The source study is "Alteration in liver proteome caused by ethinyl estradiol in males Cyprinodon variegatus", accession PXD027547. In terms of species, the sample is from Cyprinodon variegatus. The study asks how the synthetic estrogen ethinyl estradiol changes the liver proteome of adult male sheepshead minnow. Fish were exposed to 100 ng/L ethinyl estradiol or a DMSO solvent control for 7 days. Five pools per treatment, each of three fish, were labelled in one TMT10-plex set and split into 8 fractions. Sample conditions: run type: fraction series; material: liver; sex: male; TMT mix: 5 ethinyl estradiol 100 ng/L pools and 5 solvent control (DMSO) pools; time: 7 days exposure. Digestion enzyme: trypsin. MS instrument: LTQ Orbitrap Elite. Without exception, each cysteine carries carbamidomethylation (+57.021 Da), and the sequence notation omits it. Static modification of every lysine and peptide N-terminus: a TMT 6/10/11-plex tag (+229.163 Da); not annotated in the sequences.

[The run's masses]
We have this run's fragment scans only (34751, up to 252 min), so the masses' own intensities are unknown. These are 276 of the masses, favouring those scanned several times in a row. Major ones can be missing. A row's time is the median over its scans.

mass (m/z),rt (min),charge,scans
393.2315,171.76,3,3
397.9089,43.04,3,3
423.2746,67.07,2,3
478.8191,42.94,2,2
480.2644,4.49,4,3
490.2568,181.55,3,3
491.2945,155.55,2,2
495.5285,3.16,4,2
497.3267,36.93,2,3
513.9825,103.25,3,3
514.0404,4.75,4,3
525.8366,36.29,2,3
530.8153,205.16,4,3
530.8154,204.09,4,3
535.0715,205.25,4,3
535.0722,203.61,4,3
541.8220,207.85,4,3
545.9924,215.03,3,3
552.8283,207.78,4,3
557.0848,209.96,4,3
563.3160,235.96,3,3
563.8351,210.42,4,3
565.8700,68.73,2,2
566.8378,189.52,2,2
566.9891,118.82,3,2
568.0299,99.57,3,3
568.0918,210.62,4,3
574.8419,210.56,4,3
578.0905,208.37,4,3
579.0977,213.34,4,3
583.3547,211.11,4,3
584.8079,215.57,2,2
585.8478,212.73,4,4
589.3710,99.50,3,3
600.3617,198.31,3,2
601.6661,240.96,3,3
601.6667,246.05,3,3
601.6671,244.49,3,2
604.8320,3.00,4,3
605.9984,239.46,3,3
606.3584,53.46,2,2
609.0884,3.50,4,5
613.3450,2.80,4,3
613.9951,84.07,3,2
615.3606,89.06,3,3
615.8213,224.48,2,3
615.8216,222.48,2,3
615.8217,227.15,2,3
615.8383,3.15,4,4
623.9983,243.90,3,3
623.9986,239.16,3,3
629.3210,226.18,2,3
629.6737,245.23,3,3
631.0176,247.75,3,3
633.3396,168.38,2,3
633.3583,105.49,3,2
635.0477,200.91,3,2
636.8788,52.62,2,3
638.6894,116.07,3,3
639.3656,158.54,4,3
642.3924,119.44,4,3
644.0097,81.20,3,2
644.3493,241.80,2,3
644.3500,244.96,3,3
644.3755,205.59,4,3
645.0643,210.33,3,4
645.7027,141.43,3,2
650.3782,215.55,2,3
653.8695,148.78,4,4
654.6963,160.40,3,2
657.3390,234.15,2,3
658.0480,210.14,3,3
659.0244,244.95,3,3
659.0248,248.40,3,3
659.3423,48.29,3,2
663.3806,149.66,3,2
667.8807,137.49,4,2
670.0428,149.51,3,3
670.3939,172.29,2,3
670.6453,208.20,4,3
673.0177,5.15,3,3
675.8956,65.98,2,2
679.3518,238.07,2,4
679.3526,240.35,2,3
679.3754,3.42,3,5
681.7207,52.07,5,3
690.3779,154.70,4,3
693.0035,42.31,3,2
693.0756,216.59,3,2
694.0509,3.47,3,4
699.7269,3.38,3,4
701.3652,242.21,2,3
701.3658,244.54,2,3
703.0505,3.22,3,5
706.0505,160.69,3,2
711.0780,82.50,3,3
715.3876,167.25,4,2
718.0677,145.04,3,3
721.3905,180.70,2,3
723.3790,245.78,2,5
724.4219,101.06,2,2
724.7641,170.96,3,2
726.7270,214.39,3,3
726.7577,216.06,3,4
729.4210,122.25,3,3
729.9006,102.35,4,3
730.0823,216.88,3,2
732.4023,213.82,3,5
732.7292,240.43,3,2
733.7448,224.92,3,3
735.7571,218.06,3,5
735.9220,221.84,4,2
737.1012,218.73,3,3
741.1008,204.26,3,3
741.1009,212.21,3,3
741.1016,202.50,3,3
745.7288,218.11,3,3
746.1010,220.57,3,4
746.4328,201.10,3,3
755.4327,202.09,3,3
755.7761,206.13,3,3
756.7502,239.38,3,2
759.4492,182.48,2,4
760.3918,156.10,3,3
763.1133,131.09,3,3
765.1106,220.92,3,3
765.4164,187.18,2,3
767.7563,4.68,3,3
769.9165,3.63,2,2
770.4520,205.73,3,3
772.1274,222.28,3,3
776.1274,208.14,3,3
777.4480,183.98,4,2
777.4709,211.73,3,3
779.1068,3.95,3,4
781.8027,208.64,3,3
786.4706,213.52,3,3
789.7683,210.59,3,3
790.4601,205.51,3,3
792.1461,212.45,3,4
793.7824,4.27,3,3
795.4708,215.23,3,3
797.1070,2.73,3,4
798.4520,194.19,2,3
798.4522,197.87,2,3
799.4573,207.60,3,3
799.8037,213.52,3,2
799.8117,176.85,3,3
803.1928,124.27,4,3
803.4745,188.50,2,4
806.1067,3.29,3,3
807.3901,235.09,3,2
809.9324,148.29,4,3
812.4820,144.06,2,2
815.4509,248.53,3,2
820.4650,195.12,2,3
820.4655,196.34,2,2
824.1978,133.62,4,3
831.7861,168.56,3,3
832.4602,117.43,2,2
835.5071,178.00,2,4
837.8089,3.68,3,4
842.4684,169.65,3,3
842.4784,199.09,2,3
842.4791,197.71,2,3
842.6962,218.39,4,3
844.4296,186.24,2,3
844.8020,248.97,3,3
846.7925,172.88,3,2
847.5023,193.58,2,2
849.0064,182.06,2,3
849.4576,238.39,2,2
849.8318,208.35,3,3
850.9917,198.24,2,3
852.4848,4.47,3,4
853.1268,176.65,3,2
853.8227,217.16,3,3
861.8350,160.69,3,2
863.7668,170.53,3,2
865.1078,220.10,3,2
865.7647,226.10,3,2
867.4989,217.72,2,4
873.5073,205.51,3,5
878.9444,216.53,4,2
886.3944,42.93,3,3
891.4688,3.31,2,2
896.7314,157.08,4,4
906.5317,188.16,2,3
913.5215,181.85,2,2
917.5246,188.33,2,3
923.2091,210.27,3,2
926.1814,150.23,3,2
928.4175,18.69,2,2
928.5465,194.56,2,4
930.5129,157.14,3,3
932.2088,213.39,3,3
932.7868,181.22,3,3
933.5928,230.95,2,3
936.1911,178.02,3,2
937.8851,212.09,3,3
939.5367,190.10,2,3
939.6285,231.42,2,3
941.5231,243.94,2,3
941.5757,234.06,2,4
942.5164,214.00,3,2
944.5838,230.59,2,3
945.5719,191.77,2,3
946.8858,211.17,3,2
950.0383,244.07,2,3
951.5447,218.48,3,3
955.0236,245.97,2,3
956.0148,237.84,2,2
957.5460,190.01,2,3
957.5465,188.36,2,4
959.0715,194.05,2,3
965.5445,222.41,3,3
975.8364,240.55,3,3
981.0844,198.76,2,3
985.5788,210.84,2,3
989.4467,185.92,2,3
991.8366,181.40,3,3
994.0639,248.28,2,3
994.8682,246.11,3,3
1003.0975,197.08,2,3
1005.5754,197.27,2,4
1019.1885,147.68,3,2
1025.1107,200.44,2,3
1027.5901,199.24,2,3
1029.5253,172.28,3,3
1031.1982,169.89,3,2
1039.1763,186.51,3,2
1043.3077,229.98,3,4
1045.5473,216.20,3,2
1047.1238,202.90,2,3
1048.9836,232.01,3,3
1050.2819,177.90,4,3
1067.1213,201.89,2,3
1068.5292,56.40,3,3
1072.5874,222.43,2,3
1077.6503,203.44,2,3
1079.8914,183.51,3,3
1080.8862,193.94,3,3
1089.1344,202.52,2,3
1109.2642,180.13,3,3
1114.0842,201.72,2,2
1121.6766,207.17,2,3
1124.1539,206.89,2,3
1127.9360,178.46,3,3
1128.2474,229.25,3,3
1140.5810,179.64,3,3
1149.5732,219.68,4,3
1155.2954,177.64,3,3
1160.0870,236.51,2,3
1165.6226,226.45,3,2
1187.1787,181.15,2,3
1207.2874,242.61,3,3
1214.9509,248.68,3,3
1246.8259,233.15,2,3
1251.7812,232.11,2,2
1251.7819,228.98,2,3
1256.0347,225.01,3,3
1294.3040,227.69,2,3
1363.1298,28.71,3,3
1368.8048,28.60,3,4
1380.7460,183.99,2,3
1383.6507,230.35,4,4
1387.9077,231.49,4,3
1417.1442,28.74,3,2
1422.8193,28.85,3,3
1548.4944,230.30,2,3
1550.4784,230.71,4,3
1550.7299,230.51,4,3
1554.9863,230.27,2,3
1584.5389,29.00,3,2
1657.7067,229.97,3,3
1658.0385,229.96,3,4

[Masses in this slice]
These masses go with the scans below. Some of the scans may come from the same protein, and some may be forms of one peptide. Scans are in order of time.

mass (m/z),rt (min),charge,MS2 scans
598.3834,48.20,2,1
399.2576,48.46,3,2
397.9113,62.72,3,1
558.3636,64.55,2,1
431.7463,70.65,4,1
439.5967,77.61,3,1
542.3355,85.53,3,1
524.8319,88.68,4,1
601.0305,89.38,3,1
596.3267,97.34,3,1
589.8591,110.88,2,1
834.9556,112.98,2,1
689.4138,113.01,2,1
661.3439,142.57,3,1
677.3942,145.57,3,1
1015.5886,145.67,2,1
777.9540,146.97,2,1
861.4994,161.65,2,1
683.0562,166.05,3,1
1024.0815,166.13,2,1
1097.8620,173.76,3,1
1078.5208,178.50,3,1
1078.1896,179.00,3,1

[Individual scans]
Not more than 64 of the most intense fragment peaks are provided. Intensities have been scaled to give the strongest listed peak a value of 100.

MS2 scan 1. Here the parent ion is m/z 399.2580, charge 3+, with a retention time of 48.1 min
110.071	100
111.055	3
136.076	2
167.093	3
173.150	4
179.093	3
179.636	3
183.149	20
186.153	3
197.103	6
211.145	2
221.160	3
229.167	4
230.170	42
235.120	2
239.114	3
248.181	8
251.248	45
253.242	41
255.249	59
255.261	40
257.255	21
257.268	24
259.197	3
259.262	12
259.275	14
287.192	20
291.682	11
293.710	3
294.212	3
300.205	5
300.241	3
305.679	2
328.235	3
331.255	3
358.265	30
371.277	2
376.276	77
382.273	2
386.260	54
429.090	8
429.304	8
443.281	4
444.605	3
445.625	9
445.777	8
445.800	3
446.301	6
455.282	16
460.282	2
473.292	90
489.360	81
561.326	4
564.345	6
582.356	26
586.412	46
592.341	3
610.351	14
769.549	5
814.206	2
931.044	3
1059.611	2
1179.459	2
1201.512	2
Matches: {"GVSHPLK": "almost certain"}
Source protein: Cathepsin F (A0A3Q2DEW6)
Fragment ions: imm H (110.07) | b3 (473.29) | y2 (489.36) | y1 (376.28) | b2 (386.26) | y3 (586.41) | intact tag (230.17) | a2 (358.27) | a4 (582.36) | b1 (287.19) | int PL-CO (183.15) | b4 (610.35) | a1 (259.20) | y3^2 (293.71) | b4-H2O (592.34) | b4^2 (305.68) | int HP (235.12) | int PL (211.15)

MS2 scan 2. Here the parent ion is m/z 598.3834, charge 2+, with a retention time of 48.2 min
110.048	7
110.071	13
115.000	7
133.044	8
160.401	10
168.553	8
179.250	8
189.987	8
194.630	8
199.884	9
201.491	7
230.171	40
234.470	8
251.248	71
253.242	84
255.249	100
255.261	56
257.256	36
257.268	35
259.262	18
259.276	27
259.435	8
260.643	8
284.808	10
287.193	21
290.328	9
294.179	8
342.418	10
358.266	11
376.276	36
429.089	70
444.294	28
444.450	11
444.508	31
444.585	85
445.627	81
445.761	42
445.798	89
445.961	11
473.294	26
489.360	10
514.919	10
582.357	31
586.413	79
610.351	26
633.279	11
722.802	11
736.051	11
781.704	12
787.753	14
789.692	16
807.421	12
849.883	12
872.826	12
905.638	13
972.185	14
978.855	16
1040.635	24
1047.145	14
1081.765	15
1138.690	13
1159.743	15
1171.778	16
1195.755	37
Same neutral mass as scan 1, at another charge and at about the same time. The peaks in common include scan 1's b1, b3, b4, y1, y2 and y3.
Matches: {"GVSHPLK": "highly likely"}
Source protein: Cathepsin F (A0A3Q2DEW6)
Fragment ions: y3 (586.41) | intact tag (230.17) | p (1195.76) | y1 (376.28) | a4 (582.36) | b4 (610.35) | b3 (473.29) | b1 (287.19) | imm H (110.07) | a2 (358.27) | y2 (489.36)

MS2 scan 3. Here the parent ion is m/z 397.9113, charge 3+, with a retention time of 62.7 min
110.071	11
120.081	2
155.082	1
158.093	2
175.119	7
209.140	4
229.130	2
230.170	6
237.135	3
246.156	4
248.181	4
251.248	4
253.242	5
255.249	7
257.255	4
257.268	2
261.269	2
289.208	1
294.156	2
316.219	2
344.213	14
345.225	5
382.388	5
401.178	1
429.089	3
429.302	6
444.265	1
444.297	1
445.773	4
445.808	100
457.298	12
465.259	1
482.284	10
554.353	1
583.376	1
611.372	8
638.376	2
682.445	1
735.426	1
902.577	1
Matches: {"NLPGVHVAR": "almost certain"}
Source protein: Zgc:85777 (A0A3Q2GKD6)
Fragment ions: b1 (344.21) | b2 (457.30) | imm H (110.07) | y4 (482.28) | b4 (611.37) | y1 (175.12) | intact tag (230.17) | a2 (429.30) | y3 (345.23) | y2 (246.16) | a1 (316.22) | y6 (638.38) | y2-NH3 (229.13) | int GVH (294.16) | y1-NH3 (158.09) | a4 (583.38) | b3 (554.35) | y7 (735.43) | y4-NH3 (465.26)

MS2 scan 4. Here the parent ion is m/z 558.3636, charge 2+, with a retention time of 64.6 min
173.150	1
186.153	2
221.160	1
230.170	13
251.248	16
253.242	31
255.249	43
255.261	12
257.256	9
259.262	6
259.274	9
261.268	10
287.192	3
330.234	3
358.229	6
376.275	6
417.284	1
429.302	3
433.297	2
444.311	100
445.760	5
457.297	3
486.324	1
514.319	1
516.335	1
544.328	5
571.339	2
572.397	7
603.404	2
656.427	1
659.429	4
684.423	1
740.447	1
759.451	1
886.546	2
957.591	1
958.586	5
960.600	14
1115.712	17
Matches: {"GAVSPVK": "highly likely"}
Source protein: Cathepsin F (A0A3Q2DEW6)
Fragment ions: p (1115.71) | intact tag (230.17) | y3 (572.40) | y1 (376.28) | b2 (358.23) | b4 (544.33) | y4 (659.43) | b3 (457.30) | b1 (287.19) | a3 (429.30) | a2 (330.23) | a4 (516.34) | b6 (740.45)

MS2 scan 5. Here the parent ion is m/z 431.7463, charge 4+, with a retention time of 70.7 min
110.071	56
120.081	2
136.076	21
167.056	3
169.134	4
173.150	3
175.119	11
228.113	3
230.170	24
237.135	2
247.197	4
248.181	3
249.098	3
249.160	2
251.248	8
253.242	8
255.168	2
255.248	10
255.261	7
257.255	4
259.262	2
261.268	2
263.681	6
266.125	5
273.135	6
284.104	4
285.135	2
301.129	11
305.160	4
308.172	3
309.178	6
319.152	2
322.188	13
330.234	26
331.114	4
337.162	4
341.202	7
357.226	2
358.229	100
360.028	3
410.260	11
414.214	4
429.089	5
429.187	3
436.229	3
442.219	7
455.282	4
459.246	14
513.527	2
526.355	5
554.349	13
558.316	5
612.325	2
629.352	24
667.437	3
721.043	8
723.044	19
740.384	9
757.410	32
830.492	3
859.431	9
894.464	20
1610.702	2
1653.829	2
Matches: {"QPVLYHQAVHFR": "almost certain"}
Source protein: Zgc:85777 (A0A3Q2GKD6)
Fragment ions: b1 (358.23) | imm H (110.07) | y6 (757.41) | a1 (330.23) | y5 (629.35) | intact tag (230.17) | imm Y (136.08) | y7 (894.46) | y3 (459.25) | y2 (322.19) | b3 (554.35) | int YH (301.13) | y1 (175.12) | y6-NH3 (740.38) | y3-NH3 (442.22) | int YH-CO (273.14) | a3 (526.36) | y4 (558.32) | int HQ (266.13) | int HQA (337.16) | y2-NH3 (305.16) | b2 (455.28) | int LYH (414.21) | b4 (667.44) | int HQAV (436.23) | int AVH (308.17) | int YHQ (429.19) | b5 (830.49) | imm F (120.08) | int HF (285.14) | int VH (237.14) | y5-NH3 (612.33)

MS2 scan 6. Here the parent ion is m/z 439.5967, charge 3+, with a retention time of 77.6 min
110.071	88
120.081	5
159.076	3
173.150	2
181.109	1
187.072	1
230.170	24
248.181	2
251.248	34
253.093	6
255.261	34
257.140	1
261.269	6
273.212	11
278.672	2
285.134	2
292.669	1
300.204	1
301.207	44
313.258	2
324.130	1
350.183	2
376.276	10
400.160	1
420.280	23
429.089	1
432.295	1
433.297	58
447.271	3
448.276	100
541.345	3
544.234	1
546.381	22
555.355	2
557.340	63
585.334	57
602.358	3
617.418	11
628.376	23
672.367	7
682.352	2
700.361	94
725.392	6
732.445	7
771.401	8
Matches: {"AFHDALGK": "almost certain"}
Source protein: ATP synthase peripheral stalk subunit OSCP, mitochondrial (A0A3Q2D994)
Fragment ions: b2 (448.28) | b4 (700.36) | imm H (110.07) | a3 (557.34) | y2 (433.30) | b3 (585.33) | b1 (301.21) | intact tag (230.17) | a2 (420.28) | y3 (546.38) | a1 (273.21) | y4 (617.42) | y1 (376.28) | b5 (771.40) | y5 (732.45) | a4 (672.37) | int HD (253.09) | imm F (120.08) | int DA-CO (159.08) | b4-H2O (682.35) | int FH (285.13) | int FHD (400.16) | int FH-CO (257.14) | int DA (187.07) | int HDA (324.13)

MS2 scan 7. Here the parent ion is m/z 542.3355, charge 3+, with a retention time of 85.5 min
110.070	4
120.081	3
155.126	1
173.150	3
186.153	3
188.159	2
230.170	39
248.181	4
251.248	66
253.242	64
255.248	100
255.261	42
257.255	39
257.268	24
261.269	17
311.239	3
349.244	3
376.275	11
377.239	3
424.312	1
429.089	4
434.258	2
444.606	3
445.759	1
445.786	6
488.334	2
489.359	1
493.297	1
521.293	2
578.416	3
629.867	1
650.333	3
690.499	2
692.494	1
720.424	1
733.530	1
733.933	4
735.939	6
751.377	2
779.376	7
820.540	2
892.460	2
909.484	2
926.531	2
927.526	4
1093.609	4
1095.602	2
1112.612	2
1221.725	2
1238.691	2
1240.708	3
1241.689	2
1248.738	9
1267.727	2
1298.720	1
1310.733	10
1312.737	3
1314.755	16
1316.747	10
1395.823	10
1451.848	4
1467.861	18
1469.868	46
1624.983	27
Matches: {"FGSEELKK": "highly likely"}
Source protein: Zgc:85777 (A0A3Q2GKD6)
Fragment ions: intact tag (230.17) | p (1624.98) | y1 (376.28) | y7 (1248.74) | b5 (779.38) | a1 (349.24) | b4 (650.33) | imm F (120.08) | b1 (377.24) | b6 (892.46) | a5 (751.38) | b2 (434.26) | b3 (521.29) | y4^2 (488.33) | a3 (493.30) | y2 (733.53)

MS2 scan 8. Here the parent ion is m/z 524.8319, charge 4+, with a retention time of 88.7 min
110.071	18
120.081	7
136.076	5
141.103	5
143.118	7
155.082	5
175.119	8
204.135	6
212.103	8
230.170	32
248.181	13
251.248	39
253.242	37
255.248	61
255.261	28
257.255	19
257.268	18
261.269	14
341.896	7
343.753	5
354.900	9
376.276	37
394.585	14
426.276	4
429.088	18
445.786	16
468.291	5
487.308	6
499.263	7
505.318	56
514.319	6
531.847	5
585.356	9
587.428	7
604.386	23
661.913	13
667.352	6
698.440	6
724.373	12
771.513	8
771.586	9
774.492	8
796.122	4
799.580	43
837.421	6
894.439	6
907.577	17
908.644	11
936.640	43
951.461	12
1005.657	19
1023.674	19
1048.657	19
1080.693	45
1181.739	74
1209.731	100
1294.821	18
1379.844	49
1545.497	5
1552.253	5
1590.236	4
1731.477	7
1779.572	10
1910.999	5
Matches: {"KVLHSGELGIVEK": "almost certain"}
Source protein: 3'(2'),5'-bisphosphate nucleotidase 1 (A0A3Q2CAS0)
Fragment ions: b7 (1209.73) | a7 (1181.74) | y2 (505.32) | b9 (1379.84) | b6 (1080.69) | b4 (936.64) | b3 (799.58) | y1 (376.28) | intact tag (230.17) | y3 (604.39) | b5-H2O (1005.66) | b5 (1023.67) | p^2 (1048.66) | imm H (110.07) | b8^2 (661.91) | a4 (908.64) | a3 (771.59) | y5 (774.49) | b5^3 (341.90) | b1 (587.43) | y2-H2O (487.31) | b6-H2O^2 (531.85) | b2^2 (343.75)

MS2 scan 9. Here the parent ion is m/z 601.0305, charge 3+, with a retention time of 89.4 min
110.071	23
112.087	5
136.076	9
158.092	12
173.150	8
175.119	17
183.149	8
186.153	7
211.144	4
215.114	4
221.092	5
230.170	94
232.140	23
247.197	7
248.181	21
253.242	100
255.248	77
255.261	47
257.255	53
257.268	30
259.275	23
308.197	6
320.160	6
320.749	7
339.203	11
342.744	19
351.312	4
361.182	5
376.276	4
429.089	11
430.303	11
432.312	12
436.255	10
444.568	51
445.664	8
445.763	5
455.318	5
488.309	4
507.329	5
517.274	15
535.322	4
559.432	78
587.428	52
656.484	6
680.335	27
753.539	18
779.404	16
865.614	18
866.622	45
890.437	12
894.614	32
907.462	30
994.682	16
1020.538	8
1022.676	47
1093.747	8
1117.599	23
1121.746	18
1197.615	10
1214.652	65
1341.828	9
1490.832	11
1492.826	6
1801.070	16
Matches: {"KPPIQVYGVEGR": "almost certain"}
Source protein: ATP synthase peripheral stalk subunit OSCP, mitochondrial (A0A3Q2D994)
Fragment ions: intact tag (230.17) | a1 (559.43) | y11 (1214.65) | b1 (587.43) | b5 (1022.68) | a4 (866.62) | b4 (894.61) | y8 (907.46) | y6 (680.34) | y2 (232.14) | y10 (1117.60) | b2^2 (342.74) | a3 (753.54) | b6 (1121.75) | y1 (175.12) | y7 (779.40) | p (1801.07) | a5 (994.68) | y5 (517.27) | y1-NH3 (158.09) | y8-NH3 (890.44) | int PIQ (339.20) | int PPIQ (436.26) | y11-NH3 (1197.62) | imm Y (136.08) | b8 (1341.83) | a6 (1093.75) | y9 (1020.54) | int PI-CO (183.15) | int VYG (320.16) | a2 (656.48) | int PPI (308.20) | int YG (221.09) | y3 (361.18) | imm R-NH3 (112.09) | int PPIQV (535.32) | y2-NH3 (215.11) | int PI (211.14)

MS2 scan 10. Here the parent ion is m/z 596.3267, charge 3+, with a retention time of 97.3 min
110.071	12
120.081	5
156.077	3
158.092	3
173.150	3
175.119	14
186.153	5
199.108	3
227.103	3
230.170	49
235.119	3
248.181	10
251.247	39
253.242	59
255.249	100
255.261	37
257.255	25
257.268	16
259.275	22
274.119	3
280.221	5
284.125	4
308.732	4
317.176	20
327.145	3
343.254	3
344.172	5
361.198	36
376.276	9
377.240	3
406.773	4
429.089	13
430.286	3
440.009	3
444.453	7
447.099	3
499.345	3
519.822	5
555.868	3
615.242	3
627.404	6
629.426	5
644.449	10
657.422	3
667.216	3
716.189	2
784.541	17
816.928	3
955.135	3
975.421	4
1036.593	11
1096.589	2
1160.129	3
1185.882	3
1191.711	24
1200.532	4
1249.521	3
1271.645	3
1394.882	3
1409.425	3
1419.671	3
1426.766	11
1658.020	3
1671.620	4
Matches: {"KGPAPESWDWR": "highly likely"}
Source protein: Cathepsin F (A0A3Q2DEW6)
Fragment ions: intact tag (230.17) | y2 (361.20) | y1 (175.12) | b9 (1426.77) | b2 (644.45) | y2-NH3 (344.17) | b6^2 (519.82) | y10 (1200.53) | b4^2 (406.77) | y1-NH3 (158.09)

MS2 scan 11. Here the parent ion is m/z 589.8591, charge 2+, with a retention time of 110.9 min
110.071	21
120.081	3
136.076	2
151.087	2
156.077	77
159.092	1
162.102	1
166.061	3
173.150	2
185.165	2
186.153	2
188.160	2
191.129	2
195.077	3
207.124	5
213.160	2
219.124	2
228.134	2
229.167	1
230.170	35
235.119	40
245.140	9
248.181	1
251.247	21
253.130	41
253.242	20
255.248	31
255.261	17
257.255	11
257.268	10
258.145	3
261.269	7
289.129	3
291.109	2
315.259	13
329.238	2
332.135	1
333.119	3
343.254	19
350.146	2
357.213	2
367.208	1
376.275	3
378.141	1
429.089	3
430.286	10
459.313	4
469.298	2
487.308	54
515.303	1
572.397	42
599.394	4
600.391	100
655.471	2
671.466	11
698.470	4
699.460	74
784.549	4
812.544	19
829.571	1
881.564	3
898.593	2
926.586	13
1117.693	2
Matches: {"ISGIVLNPH": "almost certain"}
Source protein: ATP synthase peripheral stalk subunit OSCP, mitochondrial (A0A3Q2D994)
Fragment ions: b4 (600.39) | y1 (156.08) | b5 (699.46) | b3 (487.31) | a4 (572.40) | y2 (253.13) | y2-H2O (235.12) | intact tag (230.17) | imm H (110.07) | b6 (812.54) | b1 (343.25) | a1 (315.26) | b7 (926.59) | a5 (671.47) | b2 (430.29) | a6 (784.55) | a3 (459.31) | int SGI (258.15) | y3-NH3 (350.15) | b3-H2O (469.30) | int LN (228.13) | int IV-CO (185.17) | a7 (898.59) | int IV (213.16) | int SGIV (357.21)

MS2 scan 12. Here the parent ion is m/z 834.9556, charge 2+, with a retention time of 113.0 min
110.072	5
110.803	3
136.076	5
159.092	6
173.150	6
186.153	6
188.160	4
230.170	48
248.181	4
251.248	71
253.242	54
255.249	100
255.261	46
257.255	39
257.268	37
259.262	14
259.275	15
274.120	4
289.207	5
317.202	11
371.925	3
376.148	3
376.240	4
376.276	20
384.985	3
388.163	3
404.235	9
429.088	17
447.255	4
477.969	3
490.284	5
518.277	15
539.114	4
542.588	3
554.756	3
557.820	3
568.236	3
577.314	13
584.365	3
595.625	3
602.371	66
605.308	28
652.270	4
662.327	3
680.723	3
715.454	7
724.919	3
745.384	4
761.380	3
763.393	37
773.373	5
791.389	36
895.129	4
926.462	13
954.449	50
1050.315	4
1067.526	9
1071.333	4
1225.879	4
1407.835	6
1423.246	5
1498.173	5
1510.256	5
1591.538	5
Matches: {"SSNSWYIPEK": "almost certain"}
Source protein: UDP-glucuronosyltransferase (A0A3Q2DZR8)
Fragment ions: y3 (602.37) | b6 (954.45) | intact tag (230.17) | a5 (763.39) | b5 (791.39) | b4 (605.31) | y1 (376.28) | b3 (518.28) | a6 (926.46) | a4 (577.31) | b1 (317.20) | b7 (1067.53) | b2 (404.24) | y4 (715.45) | imm W (159.09) | imm Y (136.08) | b5-H2O (773.37) | a1 (289.21) | a3 (490.28) | a2 (376.24) | y3-H2O (584.37) | int NSW (388.16)

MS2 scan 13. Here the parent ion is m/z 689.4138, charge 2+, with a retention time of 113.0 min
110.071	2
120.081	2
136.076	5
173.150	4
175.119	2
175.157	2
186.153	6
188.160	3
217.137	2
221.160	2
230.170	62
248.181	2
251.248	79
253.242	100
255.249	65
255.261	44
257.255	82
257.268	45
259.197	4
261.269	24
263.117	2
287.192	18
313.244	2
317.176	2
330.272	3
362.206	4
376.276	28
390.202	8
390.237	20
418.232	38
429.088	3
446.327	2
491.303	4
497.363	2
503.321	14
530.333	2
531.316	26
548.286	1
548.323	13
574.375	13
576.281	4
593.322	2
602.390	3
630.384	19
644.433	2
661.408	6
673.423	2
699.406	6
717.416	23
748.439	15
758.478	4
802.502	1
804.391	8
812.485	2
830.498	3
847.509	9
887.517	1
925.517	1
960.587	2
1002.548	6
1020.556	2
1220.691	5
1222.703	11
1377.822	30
Matches: {"GMIVSIGDK": "almost certain"}
Source protein: ATP synthase peripheral stalk subunit OSCP, mitochondrial (A0A3Q2D994)
Fragment ions: intact tag (230.17) | b2 (418.23) | p (1377.82) | y1 (376.28) | b3 (531.32) | b5 (717.42) | a2 (390.24) | b4 (630.38) | b1 (287.19) | y5 (748.44) | a3 (503.32) | y3 (548.32) | y6 (847.51) | b8 (1002.55) | b5-H2O (699.41) | y4 (661.41) | a1 (259.20) | y2 (491.30) | b6 (830.50) | a4 (602.39) | y7 (960.59) | b6-H2O (812.49) | b7 (887.52) | a6 (802.50)

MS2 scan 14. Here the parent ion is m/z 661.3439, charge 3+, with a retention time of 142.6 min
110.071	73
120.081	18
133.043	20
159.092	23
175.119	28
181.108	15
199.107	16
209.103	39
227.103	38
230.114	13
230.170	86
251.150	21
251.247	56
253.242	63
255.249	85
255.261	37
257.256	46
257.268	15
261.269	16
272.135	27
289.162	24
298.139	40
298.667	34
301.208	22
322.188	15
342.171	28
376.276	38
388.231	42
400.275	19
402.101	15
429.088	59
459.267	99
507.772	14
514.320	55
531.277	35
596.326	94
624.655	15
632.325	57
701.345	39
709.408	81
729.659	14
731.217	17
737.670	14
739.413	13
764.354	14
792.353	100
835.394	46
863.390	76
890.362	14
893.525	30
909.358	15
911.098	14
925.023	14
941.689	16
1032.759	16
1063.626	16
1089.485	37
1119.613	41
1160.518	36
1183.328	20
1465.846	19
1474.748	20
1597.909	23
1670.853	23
Matches: {"WDTCAPEAILHAVGGR": "almost certain"}
Source protein: 3'(2'),5'-bisphosphate nucleotidase 1 (A0A3Q2CAS0)
Fragment ions: b4 (792.35) | y5 (459.27) | y6 (596.33) | intact tag (230.17) | y7 (709.41) | b5 (863.39) | imm H (110.07) | b3 (632.33) | a5 (835.39) | y4 (388.23) | int APE (298.14) | int HA (209.10) | int PE (227.10) | b7 (1089.49) | b8 (1160.52) | b2 (531.28) | y6^2 (298.67) | y9 (893.53) | y1 (175.12) | y3-NH3 (272.14) | y3 (289.16) | imm W (159.09) | int LH (251.15) | imm C(cam) (133.04) | int PE-CO (199.11) | int LHA (322.19) | int HA-CO (181.11) | a4 (764.35)

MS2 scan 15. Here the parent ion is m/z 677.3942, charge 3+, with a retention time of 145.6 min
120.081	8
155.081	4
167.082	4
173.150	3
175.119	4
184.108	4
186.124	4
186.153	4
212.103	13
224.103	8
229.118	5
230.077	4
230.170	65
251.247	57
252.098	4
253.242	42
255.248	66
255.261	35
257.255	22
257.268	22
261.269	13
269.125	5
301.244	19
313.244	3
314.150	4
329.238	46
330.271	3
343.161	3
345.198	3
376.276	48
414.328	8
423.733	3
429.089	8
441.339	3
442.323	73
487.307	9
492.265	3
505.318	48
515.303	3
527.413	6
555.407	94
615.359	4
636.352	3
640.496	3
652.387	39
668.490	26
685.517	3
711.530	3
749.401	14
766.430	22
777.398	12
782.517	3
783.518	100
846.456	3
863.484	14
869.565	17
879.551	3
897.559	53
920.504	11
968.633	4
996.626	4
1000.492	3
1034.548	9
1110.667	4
Matches: {"VILLDNVNGPNFEK": "almost certain"}
Source protein: UDP-glucuronosyltransferase (A0A3Q2DZR8)
Fragment ions: b5 (783.52) | b3 (555.41) | b2 (442.32) | intact tag (230.17) | b6 (897.56) | y1 (376.28) | y2 (505.32) | b1 (329.24) | y3 (652.39) | b4 (668.49) | y4 (766.43) | a1 (301.24) | a6 (869.57) | y5 (863.48) | y4-NH3 (749.40) | int PN (212.10) | y6 (920.50) | y7 (1034.55) | y2-H2O (487.31) | imm F (120.08) | a2 (414.33) | a3 (527.41) | int LD (229.12) | int NGP (269.13) | int PN-CO (184.11) | b8 (1110.67) | int DN (230.08) | b7 (996.63) | a7 (968.63) | int GP (155.08) | y5-NH3^2 (423.73) | int LDN (343.16) | a4 (640.50) | y5-NH3 (846.46) | b6-H2O (879.55)

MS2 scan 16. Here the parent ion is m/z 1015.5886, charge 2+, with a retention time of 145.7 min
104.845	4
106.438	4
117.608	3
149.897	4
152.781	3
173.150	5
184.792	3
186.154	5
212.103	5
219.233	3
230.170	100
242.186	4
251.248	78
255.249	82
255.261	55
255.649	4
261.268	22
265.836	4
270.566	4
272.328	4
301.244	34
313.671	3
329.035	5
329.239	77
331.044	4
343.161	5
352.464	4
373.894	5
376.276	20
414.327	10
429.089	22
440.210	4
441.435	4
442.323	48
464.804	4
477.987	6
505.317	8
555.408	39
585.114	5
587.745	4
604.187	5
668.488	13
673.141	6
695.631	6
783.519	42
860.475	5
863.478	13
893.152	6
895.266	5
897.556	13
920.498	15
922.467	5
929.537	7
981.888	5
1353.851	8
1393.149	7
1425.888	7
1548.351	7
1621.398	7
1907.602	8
Same neutral mass as scan 15, in a different charge state and at about the same time. Recurring here: that scan's b3, b4, b5, b6, y1, y2, y5 and y6.
Matches: {"VILLDNVNGPNFEK": "almost certain"}
Source protein: UDP-glucuronosyltransferase (A0A3Q2DZR8)
Fragment ions: intact tag (230.17) | b1 (329.24) | b2 (442.32) | b5 (783.52) | b3 (555.41) | a1 (301.24) | y1 (376.28) | y6 (920.50) | b6 (897.56) | y5 (863.48) | b4 (668.49) | a2 (414.33) | y2 (505.32) | int LDN (343.16)

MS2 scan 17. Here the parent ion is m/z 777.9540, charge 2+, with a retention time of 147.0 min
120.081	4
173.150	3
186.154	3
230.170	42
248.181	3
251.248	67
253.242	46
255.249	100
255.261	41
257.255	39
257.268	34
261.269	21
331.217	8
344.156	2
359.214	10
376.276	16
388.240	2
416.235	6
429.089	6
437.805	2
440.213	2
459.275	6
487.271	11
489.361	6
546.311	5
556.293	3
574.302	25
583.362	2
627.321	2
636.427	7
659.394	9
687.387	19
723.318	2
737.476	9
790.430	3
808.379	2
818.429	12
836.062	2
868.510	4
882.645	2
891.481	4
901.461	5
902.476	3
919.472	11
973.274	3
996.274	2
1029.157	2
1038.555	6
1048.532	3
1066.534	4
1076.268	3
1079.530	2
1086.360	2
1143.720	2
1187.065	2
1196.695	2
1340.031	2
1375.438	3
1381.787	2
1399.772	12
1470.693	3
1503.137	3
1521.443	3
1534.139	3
Matches: {"EGASLMTFLK": "almost certain"}
Source protein: UDP-glucuronosyltransferase (A0A3Q2DZR8)
Fragment ions: intact tag (230.17) | b4 (574.30) | b5 (687.39) | y1 (376.28) | b6 (818.43) | b3 (487.27) | b7 (919.47) | b1 (359.21) | y4 (737.48) | a5 (659.39) | a1 (331.22) | y3 (636.43) | a3 (459.28) | y2 (489.36) | b2 (416.24) | a8 (1038.56) | b7-H2O (901.46) | a4 (546.31) | b8 (1066.53) | y5 (868.51) | imm F (120.08) | a7 (891.48) | a6 (790.43) | b8-H2O (1048.53) | b4-H2O (556.29) | y9 (1196.70) | a2 (388.24)

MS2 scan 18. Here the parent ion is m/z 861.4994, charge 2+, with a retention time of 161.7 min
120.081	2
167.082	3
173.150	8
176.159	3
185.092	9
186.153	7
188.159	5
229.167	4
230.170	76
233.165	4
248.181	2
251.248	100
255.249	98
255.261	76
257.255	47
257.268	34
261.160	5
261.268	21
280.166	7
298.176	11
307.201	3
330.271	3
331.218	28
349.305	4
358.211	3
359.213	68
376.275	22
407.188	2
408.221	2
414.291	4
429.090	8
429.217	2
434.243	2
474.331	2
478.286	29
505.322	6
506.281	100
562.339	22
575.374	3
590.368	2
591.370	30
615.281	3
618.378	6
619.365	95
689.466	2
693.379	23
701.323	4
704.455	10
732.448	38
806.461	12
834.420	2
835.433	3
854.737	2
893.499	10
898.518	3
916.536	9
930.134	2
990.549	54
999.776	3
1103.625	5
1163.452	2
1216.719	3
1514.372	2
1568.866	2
Matches: {"EFLLPSIMGEK": "almost certain"}
Source protein: Zgc:85777 (A0A3Q2GKD6)
Fragment ions: b2 (506.28) | b3 (619.37) | intact tag (230.17) | b1 (359.21) | y7 (990.55) | b4 (732.45) | a3 (591.37) | a2 (478.29) | a1 (331.22) | y4 (693.38) | y1 (376.28) | y3 (562.34) | y5 (806.46) | int LPS (298.18) | y6 (893.50) | a4 (704.46) | int PS (185.09) | b6 (916.54) | int LPS-H2O (280.17) | y2 (505.32) | y8 (1103.63) | int FL (261.16) | int FL-CO (233.17) | y9 (1216.72) | int PSIMGE (615.28) | int PS-H2O (167.08) | b6-H2O (898.52) | imm F (120.08) | int PSIM (429.22)

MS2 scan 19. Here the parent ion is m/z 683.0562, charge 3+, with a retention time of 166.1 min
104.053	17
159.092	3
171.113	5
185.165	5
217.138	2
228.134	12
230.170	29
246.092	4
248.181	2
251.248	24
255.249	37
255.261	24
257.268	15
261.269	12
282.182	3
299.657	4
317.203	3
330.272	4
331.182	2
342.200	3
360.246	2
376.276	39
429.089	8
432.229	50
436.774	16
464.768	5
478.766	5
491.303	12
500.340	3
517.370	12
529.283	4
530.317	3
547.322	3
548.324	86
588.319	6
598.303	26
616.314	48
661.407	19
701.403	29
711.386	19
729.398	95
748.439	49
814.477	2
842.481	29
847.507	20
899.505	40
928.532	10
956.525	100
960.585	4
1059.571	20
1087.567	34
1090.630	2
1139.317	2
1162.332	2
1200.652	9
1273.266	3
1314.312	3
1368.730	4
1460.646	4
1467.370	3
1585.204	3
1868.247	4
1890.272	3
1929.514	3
Against scan 13, this peptide measures about 669.33 Da heavier. Shared peaks include scan 13's y1, y2, y3, y4, y5, y6 and y7. Shifted by that mass: that scan's b1 to 956.53 (b8 here), b2 to 1087.57 (b9 here), b3 to 1200.65 (b10 here).
Matches: {"SDPSILGGMIVSIGDK": "almost certain"}
Source protein: ATP synthase peripheral stalk subunit OSCP, mitochondrial (A0A3Q2D994)
Fragment ions: b8 (956.53) | b5 (729.40) | y3 (548.32) | b2 (432.23) | y5 (748.44) | b4 (616.31) | b7 (899.51) | y1 (376.28) | b9 (1087.57) | intact tag (230.17) | a5 (701.40) | b6 (842.48) | b4-H2O (598.30) | y6 (847.51) | a9 (1059.57) | y4 (661.41) | b5-H2O (711.39) | imm M (104.05) | int LGG (228.13) | y2 (491.30) | a8 (928.53) | b10 (1200.65) | a4 (588.32) | int LG (171.11) | y7 (960.59) | b3 (529.28) | int GGM (246.09) | b12-H2O (1368.73) | b1 (317.20) | y3-H2O (530.32)

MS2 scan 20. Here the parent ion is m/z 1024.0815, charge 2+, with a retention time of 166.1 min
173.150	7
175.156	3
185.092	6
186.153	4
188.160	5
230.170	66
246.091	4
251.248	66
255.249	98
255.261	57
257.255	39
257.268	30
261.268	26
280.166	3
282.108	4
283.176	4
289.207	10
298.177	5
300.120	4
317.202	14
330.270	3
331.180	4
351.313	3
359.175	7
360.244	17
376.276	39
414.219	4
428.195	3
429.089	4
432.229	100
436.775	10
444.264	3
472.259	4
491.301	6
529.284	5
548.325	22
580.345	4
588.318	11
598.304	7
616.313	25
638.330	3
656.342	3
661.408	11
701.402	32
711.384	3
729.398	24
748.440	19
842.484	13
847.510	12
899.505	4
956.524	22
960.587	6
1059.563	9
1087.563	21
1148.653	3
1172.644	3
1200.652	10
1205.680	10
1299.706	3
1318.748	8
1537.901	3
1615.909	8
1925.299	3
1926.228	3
Same neutral mass as scan 19, in a different charge state and at about the same time. The peaks in common include scan 19's b10, y1, y2, y3, y4, y5, y6 and y7.
Matches: {"SDPSILGGMIVSIGDK": "almost certain"}
Source protein: ATP synthase peripheral stalk subunit OSCP, mitochondrial (A0A3Q2D994)
Fragment ions: b2 (432.23) | intact tag (230.17) | y1 (376.28) | a5 (701.40) | b4 (616.31) | b5 (729.40) | b8 (956.52) | y3 (548.33) | b9 (1087.56) | y5 (748.44) | b1 (317.20) | b6 (842.48) | y6 (847.51) | a4 (588.32) | y4 (661.41) | a1 (289.21) | b10 (1200.65) | y10 (1205.68) | a9 (1059.56) | y11 (1318.75) | int LGGM (359.18) | b4-H2O (598.30) | y2 (491.30) | y7 (960.59) | int PS (185.09) | int PSI (298.18) | b3 (529.28) | int DPS-H2O (282.11) | b2-H2O (414.22) | int DPS (300.12) | int GGM (246.09) | b7 (899.51) | b11 (1299.71) | b5-H2O (711.38) | int PSI-H2O (280.17) | y9 (1148.65)

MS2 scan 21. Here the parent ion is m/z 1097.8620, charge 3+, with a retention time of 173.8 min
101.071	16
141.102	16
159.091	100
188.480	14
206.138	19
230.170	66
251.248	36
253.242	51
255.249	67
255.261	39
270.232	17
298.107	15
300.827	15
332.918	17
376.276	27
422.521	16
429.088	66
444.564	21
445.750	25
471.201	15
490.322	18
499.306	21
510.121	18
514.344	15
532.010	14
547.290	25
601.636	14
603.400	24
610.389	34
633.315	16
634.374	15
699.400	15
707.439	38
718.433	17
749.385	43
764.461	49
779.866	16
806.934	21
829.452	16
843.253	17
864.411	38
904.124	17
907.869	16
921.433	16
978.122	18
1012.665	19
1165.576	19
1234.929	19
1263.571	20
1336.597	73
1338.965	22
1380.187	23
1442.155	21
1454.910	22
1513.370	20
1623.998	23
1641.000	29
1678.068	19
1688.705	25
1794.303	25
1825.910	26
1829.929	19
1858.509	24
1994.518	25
Matches: {"MWTTN(+0.98)GTQADWMCLLANTSDGPPHK": "highly likely"}
Source protein: Zgc:85777 (A0A3Q2GKD6)
Fragment ions: imm W (159.09) | b10 (1336.60) | intact tag (230.17) | y5 (764.46) | b4 (749.39) | y4 (707.44) | b5 (864.41) | y3 (610.39) | y1 (376.28) | b2 (547.29) | y21-NH3^2 (1263.57) | imm Q (101.07) | b6 (921.43)

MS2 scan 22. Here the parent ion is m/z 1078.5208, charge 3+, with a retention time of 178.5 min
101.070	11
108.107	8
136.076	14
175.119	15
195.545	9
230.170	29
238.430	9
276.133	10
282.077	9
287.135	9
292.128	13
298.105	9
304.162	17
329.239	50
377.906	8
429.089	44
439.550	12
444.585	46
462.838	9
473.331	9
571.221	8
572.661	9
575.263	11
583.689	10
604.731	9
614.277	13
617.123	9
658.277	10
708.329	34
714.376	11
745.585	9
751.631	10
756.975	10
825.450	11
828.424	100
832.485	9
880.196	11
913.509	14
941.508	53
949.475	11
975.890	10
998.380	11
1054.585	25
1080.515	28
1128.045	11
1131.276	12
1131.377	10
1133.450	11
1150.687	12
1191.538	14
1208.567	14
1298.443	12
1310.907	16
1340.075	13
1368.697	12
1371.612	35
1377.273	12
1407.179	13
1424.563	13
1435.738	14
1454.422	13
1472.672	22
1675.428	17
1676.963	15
Matches: {"VPCQNIIGQEGMGFTYQMLQFQEER selected as M+1": "almost certain"}
Source protein: Zgc:85777 (A0A3Q2GKD6)
Fragment ions: b5 (828.42) | b6 (941.51) | b1 (329.24) | y10 (1371.61) | y5 (708.33) | intact tag (230.17) | y8 (1080.52) | b7 (1054.59) | y11 (1472.67) | y2 (304.16) | y1 (175.12) | a6 (913.51) | y9-NH3 (1191.54) | y9 (1208.57) | imm Y (136.08) | int YQ (292.13) | b10 (1368.70) | y7 (949.48) | b4 (714.38) | imm Q (101.07) | int QF (276.13) | y2-NH3 (287.14)

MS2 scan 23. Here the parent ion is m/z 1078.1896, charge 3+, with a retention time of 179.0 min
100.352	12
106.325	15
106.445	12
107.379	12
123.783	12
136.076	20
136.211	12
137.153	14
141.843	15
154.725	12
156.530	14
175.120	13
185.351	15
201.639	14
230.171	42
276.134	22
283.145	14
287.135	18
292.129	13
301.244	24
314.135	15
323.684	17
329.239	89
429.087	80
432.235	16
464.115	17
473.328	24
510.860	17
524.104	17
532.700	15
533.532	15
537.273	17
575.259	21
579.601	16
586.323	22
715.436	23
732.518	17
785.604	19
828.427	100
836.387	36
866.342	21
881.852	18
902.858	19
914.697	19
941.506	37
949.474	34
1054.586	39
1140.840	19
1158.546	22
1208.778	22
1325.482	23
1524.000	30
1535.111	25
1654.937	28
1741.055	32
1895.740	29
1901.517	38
Matches: {"VPCQNIIGQEGMGFTYQMLQFQEER": "highly likely"}
Source protein: Zgc:85777 (A0A3Q2GKD6)
Fragment ions: b5 (828.43) | b1 (329.24) | intact tag (230.17) | b7 (1054.59) | b6 (941.51) | y6 (836.39) | y7 (949.47) | a1 (301.24) | b3 (586.32) | imm Y (136.08) | y2-NH3 (287.14) | y1 (175.12)

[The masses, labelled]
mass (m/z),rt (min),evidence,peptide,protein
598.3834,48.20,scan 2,GVSHPLK,Cathepsin F (A0A3Q2DEW6)
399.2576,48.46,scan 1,GVSHPLK,Cathepsin F (A0A3Q2DEW6)
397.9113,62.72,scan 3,NLPGVHVAR,Zgc:85777 (A0A3Q2GKD6)
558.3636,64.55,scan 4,GAVSPVK,Cathepsin F (A0A3Q2DEW6)
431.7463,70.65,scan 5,QPVLYHQAVHFR,Zgc:85777 (A0A3Q2GKD6)
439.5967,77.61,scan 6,AFHDALGK,"ATP synthase peripheral stalk subunit OSCP, mitochondrial (A0A3Q2D994)"
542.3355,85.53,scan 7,FGSEELKK,Zgc:85777 (A0A3Q2GKD6)
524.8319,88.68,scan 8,KVLHSGELGIVEK,"3'(2'),5'-bisphosphate nucleotidase 1 (A0A3Q2CAS0)"
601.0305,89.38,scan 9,KPPIQVYGVEGR,"ATP synthase peripheral stalk subunit OSCP, mitochondrial (A0A3Q2D994)"
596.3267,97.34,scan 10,KGPAPESWDWR,Cathepsin F (A0A3Q2DEW6)
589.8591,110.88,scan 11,ISGIVLNPH,"ATP synthase peripheral stalk subunit OSCP, mitochondrial (A0A3Q2D994)"
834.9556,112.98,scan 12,SSNSWYIPEK,UDP-glucuronosyltransferase (A0A3Q2DZR8)
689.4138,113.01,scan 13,GMIVSIGDK,"ATP synthase peripheral stalk subunit OSCP, mitochondrial (A0A3Q2D994)"
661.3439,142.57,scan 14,WDTCAPEAILHAVGGR,"3'(2'),5'-bisphosphate nucleotidase 1 (A0A3Q2CAS0)"
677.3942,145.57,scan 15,VILLDNVNGPNFEK,UDP-glucuronosyltransferase (A0A3Q2DZR8)
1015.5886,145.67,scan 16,VILLDNVNGPNFEK,UDP-glucuronosyltransferase (A0A3Q2DZR8)
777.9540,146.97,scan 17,EGASLMTFLK,UDP-glucuronosyltransferase (A0A3Q2DZR8)
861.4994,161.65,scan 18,EFLLPSIMGEK,Zgc:85777 (A0A3Q2GKD6)
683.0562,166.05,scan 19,SDPSILGGMIVSIGDK,"ATP synthase peripheral stalk subunit OSCP, mitochondrial (A0A3Q2D994)"
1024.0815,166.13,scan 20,SDPSILGGMIVSIGDK,"ATP synthase peripheral stalk subunit OSCP, mitochondrial (A0A3Q2D994)"
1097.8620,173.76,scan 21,MWTTN(+0.98)GTQADWMCLLANTSDGPPHK,Zgc:85777 (A0A3Q2GKD6)
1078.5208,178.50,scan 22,VPCQNIIGQEGMGFTYQMLQFQEER selected as M+1,Zgc:85777 (A0A3Q2GKD6)
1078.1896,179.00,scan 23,VPCQNIIGQEGMGFTYQMLQFQEER,Zgc:85777 (A0A3Q2GKD6)

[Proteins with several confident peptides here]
- Scans 1, 2, 4 and 10: 3 peptides of Cathepsin F (A0A3Q2DEW6). These scans cover residues 255-265, 268-274 and 402-408 of its 471 residues.
- Scans 3, 5, 7, 18, 21, 22 and 23: 6 peptides of Zgc:85777 (A0A3Q2GKD6). These scans cover residues 662-680, 716-740, 750-758, 780-804 and 834-845 of its 944 residues.
- Scans 6, 9, 11, 13, 19 and 20: 5 peptides of ATP synthase peripheral stalk subunit OSCP, mitochondrial (A0A3Q2D994). These scans cover residues 26-37, 71-79, 88-95 and 174-189 of its 209 residues.
- Scans 8 and 14: 2 peptides of 3'(2'),5'-bisphosphate nucleotidase 1 (A0A3Q2CAS0). These scans cover residues 28-40 and 272-287 of its 335 residues.
- Scans 12, 15, 16 and 17: 3 peptides of UDP-glucuronosyltransferase (A0A3Q2DZR8). These scans cover residues 60-69, 101-110 and 415-428 of its 529 residues.